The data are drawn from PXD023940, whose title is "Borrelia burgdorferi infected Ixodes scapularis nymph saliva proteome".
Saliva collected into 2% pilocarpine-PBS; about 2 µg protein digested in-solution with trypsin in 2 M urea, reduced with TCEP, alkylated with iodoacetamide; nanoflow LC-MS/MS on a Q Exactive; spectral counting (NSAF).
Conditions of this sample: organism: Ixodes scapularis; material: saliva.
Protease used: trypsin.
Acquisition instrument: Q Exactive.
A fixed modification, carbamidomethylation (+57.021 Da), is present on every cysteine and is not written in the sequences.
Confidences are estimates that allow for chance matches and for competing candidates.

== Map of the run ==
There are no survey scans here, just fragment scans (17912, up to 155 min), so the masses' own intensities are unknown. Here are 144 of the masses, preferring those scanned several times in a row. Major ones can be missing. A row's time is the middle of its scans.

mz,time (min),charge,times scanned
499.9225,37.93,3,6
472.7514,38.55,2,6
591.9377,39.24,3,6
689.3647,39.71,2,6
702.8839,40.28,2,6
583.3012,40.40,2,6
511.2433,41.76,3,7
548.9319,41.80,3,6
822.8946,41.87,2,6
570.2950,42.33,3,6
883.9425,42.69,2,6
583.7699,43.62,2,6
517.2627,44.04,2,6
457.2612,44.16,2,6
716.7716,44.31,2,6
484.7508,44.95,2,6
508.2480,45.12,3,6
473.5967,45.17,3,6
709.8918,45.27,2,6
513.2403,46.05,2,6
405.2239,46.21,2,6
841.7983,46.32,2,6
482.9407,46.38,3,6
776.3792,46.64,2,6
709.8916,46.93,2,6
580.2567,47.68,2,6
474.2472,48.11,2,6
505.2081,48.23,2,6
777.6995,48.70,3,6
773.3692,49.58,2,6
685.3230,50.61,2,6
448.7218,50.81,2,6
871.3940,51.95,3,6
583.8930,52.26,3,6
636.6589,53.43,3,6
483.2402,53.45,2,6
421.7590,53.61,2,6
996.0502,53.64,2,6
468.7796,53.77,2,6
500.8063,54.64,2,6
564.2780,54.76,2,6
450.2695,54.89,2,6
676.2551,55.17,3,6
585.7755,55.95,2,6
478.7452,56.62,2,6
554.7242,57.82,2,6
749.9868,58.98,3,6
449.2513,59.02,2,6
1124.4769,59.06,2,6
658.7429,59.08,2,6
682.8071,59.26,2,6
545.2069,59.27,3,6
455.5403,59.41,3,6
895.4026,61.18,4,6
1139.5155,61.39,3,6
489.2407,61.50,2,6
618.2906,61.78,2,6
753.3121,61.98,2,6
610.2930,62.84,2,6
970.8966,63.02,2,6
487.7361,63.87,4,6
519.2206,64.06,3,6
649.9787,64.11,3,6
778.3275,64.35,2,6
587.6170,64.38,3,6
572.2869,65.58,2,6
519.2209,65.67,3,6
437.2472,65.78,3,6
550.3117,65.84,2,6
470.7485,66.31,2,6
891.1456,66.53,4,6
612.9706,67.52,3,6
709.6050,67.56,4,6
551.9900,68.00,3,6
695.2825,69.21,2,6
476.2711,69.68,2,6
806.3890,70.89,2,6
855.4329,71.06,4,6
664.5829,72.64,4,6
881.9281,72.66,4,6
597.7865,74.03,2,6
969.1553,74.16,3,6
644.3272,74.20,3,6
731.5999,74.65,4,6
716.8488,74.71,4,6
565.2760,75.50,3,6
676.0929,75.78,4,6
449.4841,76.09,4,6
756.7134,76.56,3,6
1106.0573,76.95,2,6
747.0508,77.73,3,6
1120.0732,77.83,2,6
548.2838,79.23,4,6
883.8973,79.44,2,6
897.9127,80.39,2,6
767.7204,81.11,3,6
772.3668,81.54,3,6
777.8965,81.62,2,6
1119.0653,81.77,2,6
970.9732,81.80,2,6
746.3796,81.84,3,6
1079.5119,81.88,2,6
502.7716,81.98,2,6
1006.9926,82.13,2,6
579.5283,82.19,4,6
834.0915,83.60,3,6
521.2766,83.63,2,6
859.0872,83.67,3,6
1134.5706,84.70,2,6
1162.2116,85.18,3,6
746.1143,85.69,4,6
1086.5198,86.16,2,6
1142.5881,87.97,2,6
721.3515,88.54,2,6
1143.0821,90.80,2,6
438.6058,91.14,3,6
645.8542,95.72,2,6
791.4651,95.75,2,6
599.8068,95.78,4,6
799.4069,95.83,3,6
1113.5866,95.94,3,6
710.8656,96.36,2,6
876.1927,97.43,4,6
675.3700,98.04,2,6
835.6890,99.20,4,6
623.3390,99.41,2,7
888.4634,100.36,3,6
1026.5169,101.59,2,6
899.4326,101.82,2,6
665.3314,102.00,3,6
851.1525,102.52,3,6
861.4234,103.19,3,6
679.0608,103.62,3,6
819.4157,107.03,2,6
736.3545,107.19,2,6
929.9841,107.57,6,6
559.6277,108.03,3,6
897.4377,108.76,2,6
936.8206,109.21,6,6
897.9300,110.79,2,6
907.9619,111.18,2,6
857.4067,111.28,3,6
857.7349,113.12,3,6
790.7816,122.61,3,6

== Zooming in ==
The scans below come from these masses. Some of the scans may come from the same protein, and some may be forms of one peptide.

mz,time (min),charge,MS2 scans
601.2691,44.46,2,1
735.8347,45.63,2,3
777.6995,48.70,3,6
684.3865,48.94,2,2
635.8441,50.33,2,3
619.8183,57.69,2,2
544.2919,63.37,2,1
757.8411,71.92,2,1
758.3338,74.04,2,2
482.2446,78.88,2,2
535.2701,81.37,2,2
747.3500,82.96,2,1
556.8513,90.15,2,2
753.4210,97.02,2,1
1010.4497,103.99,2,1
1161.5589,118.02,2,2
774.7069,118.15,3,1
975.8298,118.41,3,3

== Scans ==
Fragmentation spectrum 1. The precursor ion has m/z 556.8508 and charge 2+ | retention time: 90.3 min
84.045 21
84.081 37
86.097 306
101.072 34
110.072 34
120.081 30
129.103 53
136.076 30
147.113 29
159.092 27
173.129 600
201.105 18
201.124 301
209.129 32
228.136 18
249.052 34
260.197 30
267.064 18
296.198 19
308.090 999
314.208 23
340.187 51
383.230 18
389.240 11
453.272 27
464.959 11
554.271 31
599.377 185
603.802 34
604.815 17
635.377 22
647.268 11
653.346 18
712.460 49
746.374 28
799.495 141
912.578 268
Fragment assignments: 147.113 (y1); 260.197 (y2); 389.240 (y3); 599.377 (y5); 712.460 (y6); 799.495 (y7); 912.578 (y8); 201.124 (b2); 314.208 (b3); 129.103 (y1-H2O); 296.198 (b3-H2O); 383.230 (b4-H2O); 173.129 (a2); 340.187 (int(PLE)); 453.272 (int(LPLE)); 84.045 (imm(E-H2O)); 84.081 (imm(K-NH3)); 86.097 (imm(L/I))
Interpretation: TVLSLPLELK
Conf.: very strong, 99%
Protein: Hemelipoglycoprotein, putative (IscW_ISCW012423, B7QGE2)

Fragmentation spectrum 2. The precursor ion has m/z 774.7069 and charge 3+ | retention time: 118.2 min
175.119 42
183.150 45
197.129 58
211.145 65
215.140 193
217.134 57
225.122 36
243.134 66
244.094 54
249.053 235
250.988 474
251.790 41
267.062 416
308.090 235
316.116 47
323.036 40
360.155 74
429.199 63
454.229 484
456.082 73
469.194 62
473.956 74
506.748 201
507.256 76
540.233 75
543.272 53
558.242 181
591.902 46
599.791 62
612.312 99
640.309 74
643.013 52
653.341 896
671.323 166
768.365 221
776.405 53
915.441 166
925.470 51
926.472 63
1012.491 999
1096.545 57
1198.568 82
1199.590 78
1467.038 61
Fragment assignments: 175.119 (y1); 653.341 (y5); 915.441 (y7); 1012.491 (y8); 506.748 (y8 2+); 1198.568 (y9); 599.791 (y9 2+); 243.134 (b2); 558.242 (b5); 671.323 (b6); 225.122 (b2-H2O); 469.194 (b4-H2O); 540.233 (b5-H2O); 215.140 (a2); 183.150 (int(LP-CO)); 211.145 (int(LP)); 244.094 (int(QD)); 316.116 (int(EDA)); 360.155 (int(PFD)); 429.199 (int(IEDA)); 454.229 (int(PIQD)); 640.309 (int(PIQDW))
Interpretation: EIEDALPIQDWPFDPFYAR
Conf.: very strong, 99%
Protein: Hemelipoglycoprotein, putative (IscW_ISCW012423, B7QGE2)

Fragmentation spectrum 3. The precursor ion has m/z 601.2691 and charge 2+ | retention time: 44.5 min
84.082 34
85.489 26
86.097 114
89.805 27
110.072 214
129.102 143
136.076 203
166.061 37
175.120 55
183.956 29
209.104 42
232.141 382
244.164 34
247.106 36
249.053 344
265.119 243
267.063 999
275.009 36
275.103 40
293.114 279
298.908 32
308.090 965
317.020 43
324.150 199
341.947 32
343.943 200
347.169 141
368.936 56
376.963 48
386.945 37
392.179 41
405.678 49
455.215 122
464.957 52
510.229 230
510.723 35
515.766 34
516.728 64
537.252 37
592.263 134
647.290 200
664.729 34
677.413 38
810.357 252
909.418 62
Fragment assignments: 175.120 (y1); 232.141 (y2); 347.169 (y3); 510.229 (y4); 647.290 (y5); 324.150 (y5 2+); 810.357 (y6); 405.678 (y6 2+); 909.418 (y7); 455.215 (y7 2+); 293.114 (b2); 392.179 (b3); 247.106 (y4-NH3 2+); 275.103 (b2-H2O); 265.119 (a2); 592.263 (p-H2O 2+); 110.072 (imm(H)); 136.076 (imm(Y))
Interpretation: EYVYHYN(deam)GR
Conf.: very strong, 99%
Protein: Hemelipoglycoprotein, putative (IscW_ISCW012423, B7QGE2)

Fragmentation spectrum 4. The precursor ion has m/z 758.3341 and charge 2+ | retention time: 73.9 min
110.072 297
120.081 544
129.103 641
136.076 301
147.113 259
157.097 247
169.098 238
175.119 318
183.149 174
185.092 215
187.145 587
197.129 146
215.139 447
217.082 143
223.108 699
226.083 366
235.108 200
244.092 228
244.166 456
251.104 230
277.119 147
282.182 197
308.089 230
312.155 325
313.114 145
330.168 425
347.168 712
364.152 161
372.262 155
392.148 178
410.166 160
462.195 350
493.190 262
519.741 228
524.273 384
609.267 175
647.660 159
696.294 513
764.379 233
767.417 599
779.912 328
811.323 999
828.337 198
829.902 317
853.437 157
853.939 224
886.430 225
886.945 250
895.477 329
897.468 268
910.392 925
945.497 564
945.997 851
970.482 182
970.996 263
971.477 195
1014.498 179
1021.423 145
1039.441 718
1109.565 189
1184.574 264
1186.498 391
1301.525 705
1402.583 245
Fragment assignments: 175.119 (y1); 347.168 (y3); 462.195 (y4); 609.267 (y5); 696.294 (y6); 811.323 (y7); 910.392 (y8); 1039.441 (y9); 1186.498 (y10); 1301.525 (y11); 1402.583 (y12); 215.139 (b2); 330.168 (b3); 1021.423 (y9-H2O); 197.129 (b2-H2O); 312.155 (b3-H2O); 187.145 (a2); 217.082 (int(TD)); 235.108 (int(SF)); 277.119 (int(FE)); 364.152 (int(TDF)); 392.148 (int(DFE)); 493.190 (int(TDFE)); 120.081 (imm(F))
Interpretation: ITDFEVDSFN(deam)GDR
Conf.: very strong, 99%
Protein: Hemelipoglycoprotein, putative (IscW_ISCW012423, B7QGE2)

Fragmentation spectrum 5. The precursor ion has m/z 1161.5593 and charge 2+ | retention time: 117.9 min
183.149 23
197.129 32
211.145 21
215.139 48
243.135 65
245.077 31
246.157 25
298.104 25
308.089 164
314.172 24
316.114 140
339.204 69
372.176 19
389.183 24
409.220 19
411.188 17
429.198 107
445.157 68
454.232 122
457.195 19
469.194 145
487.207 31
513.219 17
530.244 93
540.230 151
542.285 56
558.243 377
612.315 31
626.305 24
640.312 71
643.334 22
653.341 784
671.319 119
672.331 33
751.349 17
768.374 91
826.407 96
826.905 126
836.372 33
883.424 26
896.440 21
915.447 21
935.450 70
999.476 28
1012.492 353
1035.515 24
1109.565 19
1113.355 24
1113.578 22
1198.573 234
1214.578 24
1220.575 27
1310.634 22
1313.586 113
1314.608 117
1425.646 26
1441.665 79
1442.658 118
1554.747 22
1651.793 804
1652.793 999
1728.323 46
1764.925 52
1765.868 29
Same neutral mass as scan 2, at another charge and at about the same time. The peaks in common include scan 2's b2, b5, b6, y5, y7, y8 and y9.
Fragment assignments: 246.157 (y2); 409.220 (y3); 653.341 (y5); 915.447 (y7); 1012.492 (y8); 1198.573 (y9); 1313.586 (y10); 1441.665 (y11); 1651.793 (y13); 826.407 (y13 2+); 243.135 (b2); 372.176 (b3); 487.207 (b4); 558.243 (b5); 671.319 (b6); 768.374 (b7); 1310.634 (b11); 1554.747 (b13); 751.349 (y6-NH3); 469.194 (b4-H2O); 540.230 (b5-H2O); 215.139 (a2); 530.244 (a5); 643.334 (a6); 183.149 (int(LP-CO)); 211.145 (int(LP)); 245.077 (int(ED)); 298.104 (int(EDA-H2O)); 316.114 (int(EDA)); 339.204 (int(PIQ)); 429.198 (int(IEDA)); 454.232 (int(PIQD)); 640.312 (int(PIQDW)); 826.905 (y13 2+ isotope); 1442.658 (y11 isotope); 1652.793 (y13 isotope)
Interpretation: EIEDALPIQDWPFDPFYAR
Conf.: very strong, 99%
Protein: Hemelipoglycoprotein, putative (IscW_ISCW012423, B7QGE2)

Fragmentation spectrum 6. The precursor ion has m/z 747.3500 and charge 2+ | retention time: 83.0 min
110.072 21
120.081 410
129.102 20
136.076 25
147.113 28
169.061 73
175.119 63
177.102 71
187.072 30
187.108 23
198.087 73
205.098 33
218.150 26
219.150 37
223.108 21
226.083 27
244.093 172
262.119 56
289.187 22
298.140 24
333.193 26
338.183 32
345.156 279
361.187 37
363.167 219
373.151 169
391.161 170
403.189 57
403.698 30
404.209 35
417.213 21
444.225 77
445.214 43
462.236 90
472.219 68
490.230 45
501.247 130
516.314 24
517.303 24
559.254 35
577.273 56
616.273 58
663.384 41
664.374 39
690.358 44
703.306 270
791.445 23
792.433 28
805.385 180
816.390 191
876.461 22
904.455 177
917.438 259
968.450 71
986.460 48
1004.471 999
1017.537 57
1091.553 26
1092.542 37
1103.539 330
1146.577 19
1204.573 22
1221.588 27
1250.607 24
Fragment assignments: 175.119 (y1); 338.183 (y2); 501.247 (y3); 616.273 (y4); 703.306 (y5); 816.390 (y6); 917.438 (y7); 1004.471 (y8); 1103.539 (y9); 1250.607 (y10); 187.072 (b2); 244.093 (b3); 391.161 (b4); 490.230 (b5); 986.460 (y8-H2O); 169.061 (b2-H2O); 226.083 (b3-H2O); 373.151 (b4-H2O); 472.219 (b5-H2O); 559.254 (b6-H2O); 363.167 (a4); 462.236 (a5); 177.102 (int(GF-CO)); 187.108 (int(VS)); 205.098 (int(GF)); 262.119 (int(GGF)); 361.187 (int(GGFV)); 120.081 (imm(F)); 136.076 (imm(Y))
Interpretation: EGGFVSTLSDYYR
Conf.: moderate, 75%

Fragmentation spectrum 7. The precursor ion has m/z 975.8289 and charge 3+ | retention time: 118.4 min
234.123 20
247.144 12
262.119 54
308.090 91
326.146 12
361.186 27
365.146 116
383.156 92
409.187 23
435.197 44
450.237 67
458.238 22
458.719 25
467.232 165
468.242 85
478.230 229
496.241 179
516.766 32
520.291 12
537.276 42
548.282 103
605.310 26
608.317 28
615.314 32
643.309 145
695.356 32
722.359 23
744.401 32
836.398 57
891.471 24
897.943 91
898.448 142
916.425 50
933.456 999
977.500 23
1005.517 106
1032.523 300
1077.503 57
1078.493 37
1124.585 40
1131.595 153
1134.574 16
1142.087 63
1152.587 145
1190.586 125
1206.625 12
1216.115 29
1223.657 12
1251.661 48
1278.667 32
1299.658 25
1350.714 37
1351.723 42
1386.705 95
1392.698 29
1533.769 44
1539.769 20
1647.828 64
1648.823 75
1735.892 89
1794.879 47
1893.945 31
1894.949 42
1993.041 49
Fragment assignments: -
Interpretation: unassigned

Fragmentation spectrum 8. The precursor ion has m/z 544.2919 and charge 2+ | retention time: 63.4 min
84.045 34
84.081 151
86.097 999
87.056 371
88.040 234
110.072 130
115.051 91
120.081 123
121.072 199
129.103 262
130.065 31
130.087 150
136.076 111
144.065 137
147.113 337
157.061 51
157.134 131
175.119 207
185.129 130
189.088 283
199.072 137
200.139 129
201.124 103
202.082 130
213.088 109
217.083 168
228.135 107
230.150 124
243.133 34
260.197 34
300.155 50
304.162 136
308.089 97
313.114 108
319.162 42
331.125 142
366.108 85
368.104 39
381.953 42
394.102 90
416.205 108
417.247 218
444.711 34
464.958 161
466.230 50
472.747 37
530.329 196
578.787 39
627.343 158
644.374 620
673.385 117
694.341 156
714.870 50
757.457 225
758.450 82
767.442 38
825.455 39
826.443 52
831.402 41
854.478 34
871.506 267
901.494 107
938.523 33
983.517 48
Fragment assignments: 175.119 (y1); 304.162 (y2); 417.247 (y3); 530.329 (y4); 644.374 (y5); 757.457 (y6); 871.506 (y7); 217.083 (b2); 331.125 (b3); 627.343 (y5-NH3); 854.478 (y7-NH3); 199.072 (b2-H2O); 313.114 (b3-H2O); 88.040 (a1); 189.088 (a2); 200.139 (int(NL-CO)); 228.135 (int(NL)); 243.133 (int(LE)); 84.045 (imm(E-H2O)); 86.097 (imm(L/I)); 87.056 (imm(N))
Interpretation: DTNLNILER
Conf.: moderate, 75%

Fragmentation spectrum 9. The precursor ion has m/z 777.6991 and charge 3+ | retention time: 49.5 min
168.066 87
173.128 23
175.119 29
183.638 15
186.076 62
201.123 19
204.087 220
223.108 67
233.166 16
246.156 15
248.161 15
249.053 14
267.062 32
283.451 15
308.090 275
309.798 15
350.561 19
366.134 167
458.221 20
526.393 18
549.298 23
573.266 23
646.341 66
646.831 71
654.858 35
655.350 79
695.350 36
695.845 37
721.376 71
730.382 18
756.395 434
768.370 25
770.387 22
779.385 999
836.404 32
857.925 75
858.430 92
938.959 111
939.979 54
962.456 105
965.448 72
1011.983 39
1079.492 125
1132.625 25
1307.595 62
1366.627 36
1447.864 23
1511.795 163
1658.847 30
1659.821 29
Fragment assignments: -
Interpretation: no reliable match

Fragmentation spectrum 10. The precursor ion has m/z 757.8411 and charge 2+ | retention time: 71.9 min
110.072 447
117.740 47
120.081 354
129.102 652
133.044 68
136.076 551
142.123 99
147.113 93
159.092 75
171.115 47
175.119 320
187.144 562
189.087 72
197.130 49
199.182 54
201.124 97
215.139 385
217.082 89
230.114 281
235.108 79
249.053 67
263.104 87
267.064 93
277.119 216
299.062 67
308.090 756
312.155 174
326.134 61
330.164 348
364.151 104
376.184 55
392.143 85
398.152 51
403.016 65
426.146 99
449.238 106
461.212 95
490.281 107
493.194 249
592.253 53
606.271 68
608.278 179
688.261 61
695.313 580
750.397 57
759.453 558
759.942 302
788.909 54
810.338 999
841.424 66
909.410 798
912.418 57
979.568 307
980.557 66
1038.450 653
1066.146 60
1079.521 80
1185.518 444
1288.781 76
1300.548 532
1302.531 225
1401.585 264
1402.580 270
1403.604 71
Compared with scan 4, the neutral mass is about 0.99 Da lighter. The peaks in common include that scan's b2, b3 and y1. Shifted by that mass: that scan's y4 to 461.212, y5 to 608.278, y6 to 695.313, y7 to 810.338, y8 to 909.410.
Fragment assignments: 175.119 (y1); 461.212 (y4); 608.278 (y5); 695.313 (y6); 810.338 (y7); 909.410 (y8); 1038.450 (y9); 1185.518 (y10); 1300.548 (y11); 1401.585 (y12); 215.139 (b2); 330.164 (b3); 606.271 (b5); 197.130 (b2-H2O); 312.155 (b3-H2O); 187.144 (a2); 189.087 (int(TD-CO)); 217.082 (int(TD)); 235.108 (int(SF)); 263.104 (int(DF)); 277.119 (int(FE)); 364.151 (int(TDF)); 376.184 (int(FEV)); 392.143 (int(DFE)); 493.194 (int(TDFE)); 120.081 (imm(F)); 1402.580 (y12 isotope)
Interpretation: ITDFEVDSFNGDR
Conf.: very strong, 99%
Protein: Hemelipoglycoprotein, putative (IscW_ISCW012423, B7QGE2)

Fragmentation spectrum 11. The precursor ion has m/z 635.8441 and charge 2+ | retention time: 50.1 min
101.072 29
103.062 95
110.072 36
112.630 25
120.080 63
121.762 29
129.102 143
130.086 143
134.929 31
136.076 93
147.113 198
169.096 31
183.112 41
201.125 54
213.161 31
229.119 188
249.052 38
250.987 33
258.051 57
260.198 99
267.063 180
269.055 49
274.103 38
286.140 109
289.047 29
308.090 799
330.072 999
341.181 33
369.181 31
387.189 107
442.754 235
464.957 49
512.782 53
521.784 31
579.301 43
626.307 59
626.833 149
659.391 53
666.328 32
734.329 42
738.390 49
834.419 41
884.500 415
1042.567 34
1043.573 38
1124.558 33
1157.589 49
Fragment assignments: 147.113 (y1); 260.198 (y2); 659.391 (y5); 884.500 (y7); 442.754 (y7 2+); 1042.567 (y9); 521.784 (y9 2+); 1157.589 (y10); 579.301 (y10 2+); 229.119 (b2); 286.140 (b3); 387.189 (b4); 129.102 (y1-H2O); 130.086 (y1-NH3); 512.782 (y9-H2O 2+); 369.181 (b4-H2O); 201.125 (a2); 626.833 (p-H2O 2+); 213.161 (int(VI)); 274.103 (int(DGT)); 738.390 (int(PQHYVI)); 101.072 (imm(Q)); 110.072 (imm(H)); 136.076 (imm(Y)); 1043.573 (y9 isotope)
Interpretation: LDGTPQHYVIK
Conf.: very strong, 99%
Protein: Hemelipoglycoprotein, putative (IscW_ISCW012423, B7QGE2)

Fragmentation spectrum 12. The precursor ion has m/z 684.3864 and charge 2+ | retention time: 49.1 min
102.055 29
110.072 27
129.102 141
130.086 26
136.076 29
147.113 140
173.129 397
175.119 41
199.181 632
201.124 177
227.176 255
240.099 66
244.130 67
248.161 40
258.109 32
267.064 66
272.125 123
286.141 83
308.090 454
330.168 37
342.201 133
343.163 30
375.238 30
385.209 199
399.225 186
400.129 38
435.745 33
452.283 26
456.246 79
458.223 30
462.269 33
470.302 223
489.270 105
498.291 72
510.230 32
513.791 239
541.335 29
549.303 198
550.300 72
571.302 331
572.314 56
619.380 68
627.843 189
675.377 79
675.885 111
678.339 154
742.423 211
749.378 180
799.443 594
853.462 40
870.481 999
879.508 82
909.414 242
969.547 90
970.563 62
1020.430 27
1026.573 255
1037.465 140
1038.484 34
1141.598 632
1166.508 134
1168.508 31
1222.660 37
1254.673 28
Fragment assignments: 147.113 (y1); 248.161 (y2); 489.270 (y5); 742.423 (y7); 799.443 (y8); 870.481 (y9); 435.745 (y9 2+); 969.547 (y10); 1026.573 (y11); 513.791 (y11 2+); 1141.598 (y12); 571.302 (y12 2+); 1254.673 (y13); 627.843 (y13 2+); 227.176 (b2); 342.201 (b3); 399.225 (b4); 498.291 (b5); 879.508 (b9); 129.102 (y1-H2O); 130.086 (y1-NH3); 853.462 (y9-NH3); 199.181 (a2); 675.377 (p-H2O 2+); 272.125 (int(DGV)); 286.141 (int(IDG)); 343.163 (int(DGVA)); 385.209 (int(IDGV)); 675.885 (p-H2O 2+ isotope)
Interpretation: LIDGVAGPRPGSTK
Conf.: very strong, 99%
Protein: Hemelipoglycoprotein, putative (IscW_ISCW012423, B7QGE2)
Looks chimeric with: SIEQCAESSSLR, 2+, precursor 683.82. Ions: 175.119 (y1); 201.124 (b2); 330.168 (b3); 375.238 (y3); 458.223 (b4); 462.269 (y4); 549.303 (y5); 678.339 (y6); 749.378 (y7); 909.414 (y8); 1037.465 (y9); 1166.508 (y10)

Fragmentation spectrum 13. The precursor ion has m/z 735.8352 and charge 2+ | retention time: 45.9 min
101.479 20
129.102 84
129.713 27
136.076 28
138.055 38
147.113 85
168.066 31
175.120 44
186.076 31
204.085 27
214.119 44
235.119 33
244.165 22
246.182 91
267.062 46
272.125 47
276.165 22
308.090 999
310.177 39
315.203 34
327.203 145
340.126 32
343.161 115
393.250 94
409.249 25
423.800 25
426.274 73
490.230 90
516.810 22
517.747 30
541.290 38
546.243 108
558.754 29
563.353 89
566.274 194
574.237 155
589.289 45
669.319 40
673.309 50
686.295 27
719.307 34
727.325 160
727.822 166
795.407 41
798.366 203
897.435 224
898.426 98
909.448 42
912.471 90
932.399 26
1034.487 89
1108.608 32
Fragment assignments: 175.120 (y1); 276.165 (y2); 669.319 (y5); 798.366 (y6); 897.435 (y7); 1034.487 (y8); 517.747 (y8 2+); 566.274 (y9 2+); 340.126 (b3); 574.237 (b5); 673.309 (b6); 546.243 (a5); 727.325 (p-NH3 2+); 136.076 (imm(Y)); 727.822 (p-NH3 2+ isotope)
Interpretation: (pyro)-QNNPHVEEYTTR
Conf.: very strong, 99%
Protein: Hemelipoglycoprotein, putative (IscW_ISCW012423, B7QGE2)

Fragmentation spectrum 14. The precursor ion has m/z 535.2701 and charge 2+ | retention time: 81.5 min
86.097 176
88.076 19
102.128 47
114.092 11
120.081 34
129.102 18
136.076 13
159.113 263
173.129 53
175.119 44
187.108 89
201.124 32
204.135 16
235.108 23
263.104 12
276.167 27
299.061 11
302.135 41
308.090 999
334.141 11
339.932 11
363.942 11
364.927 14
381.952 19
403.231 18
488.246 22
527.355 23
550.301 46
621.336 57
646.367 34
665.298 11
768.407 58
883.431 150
Fragment assignments: 175.119 (y1); 403.231 (y3); 550.301 (y4); 621.336 (y5); 768.407 (y6); 883.431 (y7); 187.108 (b2); 302.135 (b3); 159.113 (a2); 235.108 (int(DF-CO)); 263.104 (int(DF)); 334.141 (int(DFA)); 86.097 (imm(L/I)); 120.081 (imm(F))
Interpretation: SVDFAFIDR
Conf.: very strong, 99%
Protein: Hemelipoglycoprotein, putative (IscW_ISCW012423, B7QGE2)

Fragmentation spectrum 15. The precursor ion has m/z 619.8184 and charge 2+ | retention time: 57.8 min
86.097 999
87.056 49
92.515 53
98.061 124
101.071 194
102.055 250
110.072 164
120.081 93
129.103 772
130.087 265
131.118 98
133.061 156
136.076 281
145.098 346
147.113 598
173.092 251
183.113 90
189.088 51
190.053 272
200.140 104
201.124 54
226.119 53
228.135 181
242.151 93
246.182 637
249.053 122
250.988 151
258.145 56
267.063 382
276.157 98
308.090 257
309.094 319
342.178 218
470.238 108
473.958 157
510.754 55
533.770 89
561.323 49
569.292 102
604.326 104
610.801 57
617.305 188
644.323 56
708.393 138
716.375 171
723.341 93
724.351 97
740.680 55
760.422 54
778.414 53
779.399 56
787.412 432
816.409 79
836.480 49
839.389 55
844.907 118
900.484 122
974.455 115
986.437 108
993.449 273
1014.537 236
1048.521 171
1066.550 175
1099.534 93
Fragment assignments: 147.113 (y1); 246.182 (y2); 561.323 (y5); 708.393 (y6); 836.480 (y7); 1066.550 (y9); 533.770 (y9 2+); 569.292 (y10 2+); 173.092 (b2); 993.449 (b9); 129.103 (y1-H2O); 130.087 (y1-NH3); 1048.521 (y9-H2O); 145.098 (a2); 610.801 (p-H2O 2+); 86.097 (imm(L/I)); 120.081 (imm(F))
Interpretation: TADDKFSLDVK
Conf.: very strong, 99%
Protein: Hemelipoglycoprotein, putative (IscW_ISCW012423, B7QGE2)

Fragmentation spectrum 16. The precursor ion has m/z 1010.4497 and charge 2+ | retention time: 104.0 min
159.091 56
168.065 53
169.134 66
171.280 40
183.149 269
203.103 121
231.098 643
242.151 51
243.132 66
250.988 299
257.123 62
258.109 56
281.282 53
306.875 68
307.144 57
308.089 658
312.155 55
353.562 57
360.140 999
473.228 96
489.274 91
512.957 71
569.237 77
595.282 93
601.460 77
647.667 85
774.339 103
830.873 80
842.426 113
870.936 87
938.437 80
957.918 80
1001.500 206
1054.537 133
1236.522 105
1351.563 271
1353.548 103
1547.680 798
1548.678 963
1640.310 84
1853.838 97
Fragment assignments: 307.144 (y2); 569.237 (y4); 1236.522 (y9); 1351.563 (y10); 1547.680 (y12); 774.339 (y12 2+); 830.873 (y13 2+); 231.098 (b2); 360.140 (b3); 473.228 (b4); 1548.678 (b13-H2O); 203.103 (a2); 243.132 (int(EL)); 312.155 (int(PVD))
Interpretation: TEELPVDYFDLEDFCK
Conf.: strong, 90%
Protein: Salivary gland metalloprotease, putative (IscW_ISCW001157, B7P187)

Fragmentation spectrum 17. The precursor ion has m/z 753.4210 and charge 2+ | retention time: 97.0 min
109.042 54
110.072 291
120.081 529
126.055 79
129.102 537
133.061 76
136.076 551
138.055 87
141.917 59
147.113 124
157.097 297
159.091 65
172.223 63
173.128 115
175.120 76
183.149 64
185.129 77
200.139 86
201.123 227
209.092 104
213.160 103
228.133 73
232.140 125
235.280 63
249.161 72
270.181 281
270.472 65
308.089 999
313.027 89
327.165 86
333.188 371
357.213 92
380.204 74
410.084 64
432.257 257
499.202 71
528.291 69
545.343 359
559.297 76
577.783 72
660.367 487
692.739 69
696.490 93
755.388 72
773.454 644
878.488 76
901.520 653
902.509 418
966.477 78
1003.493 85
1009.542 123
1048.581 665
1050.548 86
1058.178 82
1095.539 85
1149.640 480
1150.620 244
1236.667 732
Fragment assignments: 175.120 (y1); 232.140 (y2); 333.188 (y3); 432.257 (y4); 545.343 (y5); 660.367 (y6); 773.454 (y7); 901.520 (y8); 1048.581 (y9); 1149.640 (y10); 1236.667 (y11); 157.097 (b2); 270.181 (b3); 357.213 (b4); 129.102 (a2); 173.128 (int(LS-CO)); 201.123 (int(LS)); 213.160 (int(VL)); 120.081 (imm(F))
Interpretation: GVLSTFQLDLVTGR
Conf.: very strong, 99%
Protein: Hemelipoglycoprotein, putative (IscW_ISCW012423, B7QGE2)

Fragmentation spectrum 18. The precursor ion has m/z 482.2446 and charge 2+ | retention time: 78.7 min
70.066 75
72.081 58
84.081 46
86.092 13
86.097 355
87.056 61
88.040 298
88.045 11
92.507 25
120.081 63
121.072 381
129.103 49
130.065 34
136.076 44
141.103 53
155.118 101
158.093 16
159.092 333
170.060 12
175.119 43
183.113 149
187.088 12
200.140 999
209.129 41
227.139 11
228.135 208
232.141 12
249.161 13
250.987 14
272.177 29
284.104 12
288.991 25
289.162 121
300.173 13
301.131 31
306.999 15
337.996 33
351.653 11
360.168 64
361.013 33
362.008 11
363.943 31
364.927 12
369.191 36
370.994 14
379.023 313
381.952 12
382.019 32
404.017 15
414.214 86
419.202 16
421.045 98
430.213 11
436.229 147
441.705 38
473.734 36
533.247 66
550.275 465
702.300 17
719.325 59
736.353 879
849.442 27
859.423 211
Fragment assignments: 175.119 (y1); 232.141 (y2); 289.162 (y3); 436.229 (y4); 550.275 (y5); 736.353 (y6); 849.442 (y7); 228.135 (b2); 414.214 (b3); 158.093 (y1-NH3); 419.202 (y4-NH3); 533.247 (y5-NH3); 719.325 (y6-NH3); 360.168 (y6-NH3 2+); 87.056 (a1); 200.140 (a2); 473.734 (p-NH3 2+); 272.177 (int(LW-CO)); 300.173 (int(LW)); 301.131 (int(WN)); 86.097 (imm(L/I)); 120.081 (imm(F)); 159.092 (imm(W))
Interpretation: NLWNFGGR
Conf.: very strong, 99%
Protein: Hemelipoglycoprotein, putative (IscW_ISCW012423, B7QGE2)

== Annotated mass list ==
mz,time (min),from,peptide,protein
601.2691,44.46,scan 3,EYVYHYN(deam)GR,"Hemelipoglycoprotein, putative (B7QGE2)"
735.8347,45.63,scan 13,(pyro)-QNNPHVEEYTTR,"Hemelipoglycoprotein, putative (B7QGE2)"
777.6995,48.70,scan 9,no label,-
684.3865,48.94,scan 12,LIDGVAGPRPGSTK,"Hemelipoglycoprotein, putative (B7QGE2)"
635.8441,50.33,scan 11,LDGTPQHYVIK,"Hemelipoglycoprotein, putative (B7QGE2)"
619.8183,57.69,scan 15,TADDKFSLDVK,"Hemelipoglycoprotein, putative (B7QGE2)"
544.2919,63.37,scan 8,DTNLNILER (uncertain),-
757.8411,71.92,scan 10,ITDFEVDSFNGDR,"Hemelipoglycoprotein, putative (B7QGE2)"
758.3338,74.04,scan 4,ITDFEVDSFN(deam)GDR,"Hemelipoglycoprotein, putative (B7QGE2)"
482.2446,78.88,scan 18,NLWNFGGR,"Hemelipoglycoprotein, putative (B7QGE2)"
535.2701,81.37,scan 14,SVDFAFIDR,"Hemelipoglycoprotein, putative (B7QGE2)"
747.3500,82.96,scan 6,EGGFVSTLSDYYR (uncertain),-
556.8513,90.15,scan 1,TVLSLPLELK,"Hemelipoglycoprotein, putative (B7QGE2)"
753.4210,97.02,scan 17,GVLSTFQLDLVTGR,"Hemelipoglycoprotein, putative (B7QGE2)"
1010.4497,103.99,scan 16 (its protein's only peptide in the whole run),TEELPVDYFDLEDFCK,"Salivary gland metalloprotease, putative (B7P187) (rests on one peptide)"
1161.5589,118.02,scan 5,EIEDALPIQDWPFDPFYAR,"Hemelipoglycoprotein, putative (B7QGE2)"
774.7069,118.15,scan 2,EIEDALPIQDWPFDPFYAR,"Hemelipoglycoprotein, putative (B7QGE2)"
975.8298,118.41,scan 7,no label,-

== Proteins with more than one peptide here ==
- Scans 1, 2, 3, 4, 5, 10, 11, 12, 13, 14, 15, 17 and 18: 11 peptides of Hemelipoglycoprotein, putative (IscW_ISCW012423, B7QGE2). These scans cover residues 18-26, 60-72, 124-149, 218-228, 531-552, 566-584, 654-662, 670-680 and 712-721 of its 1111 residues.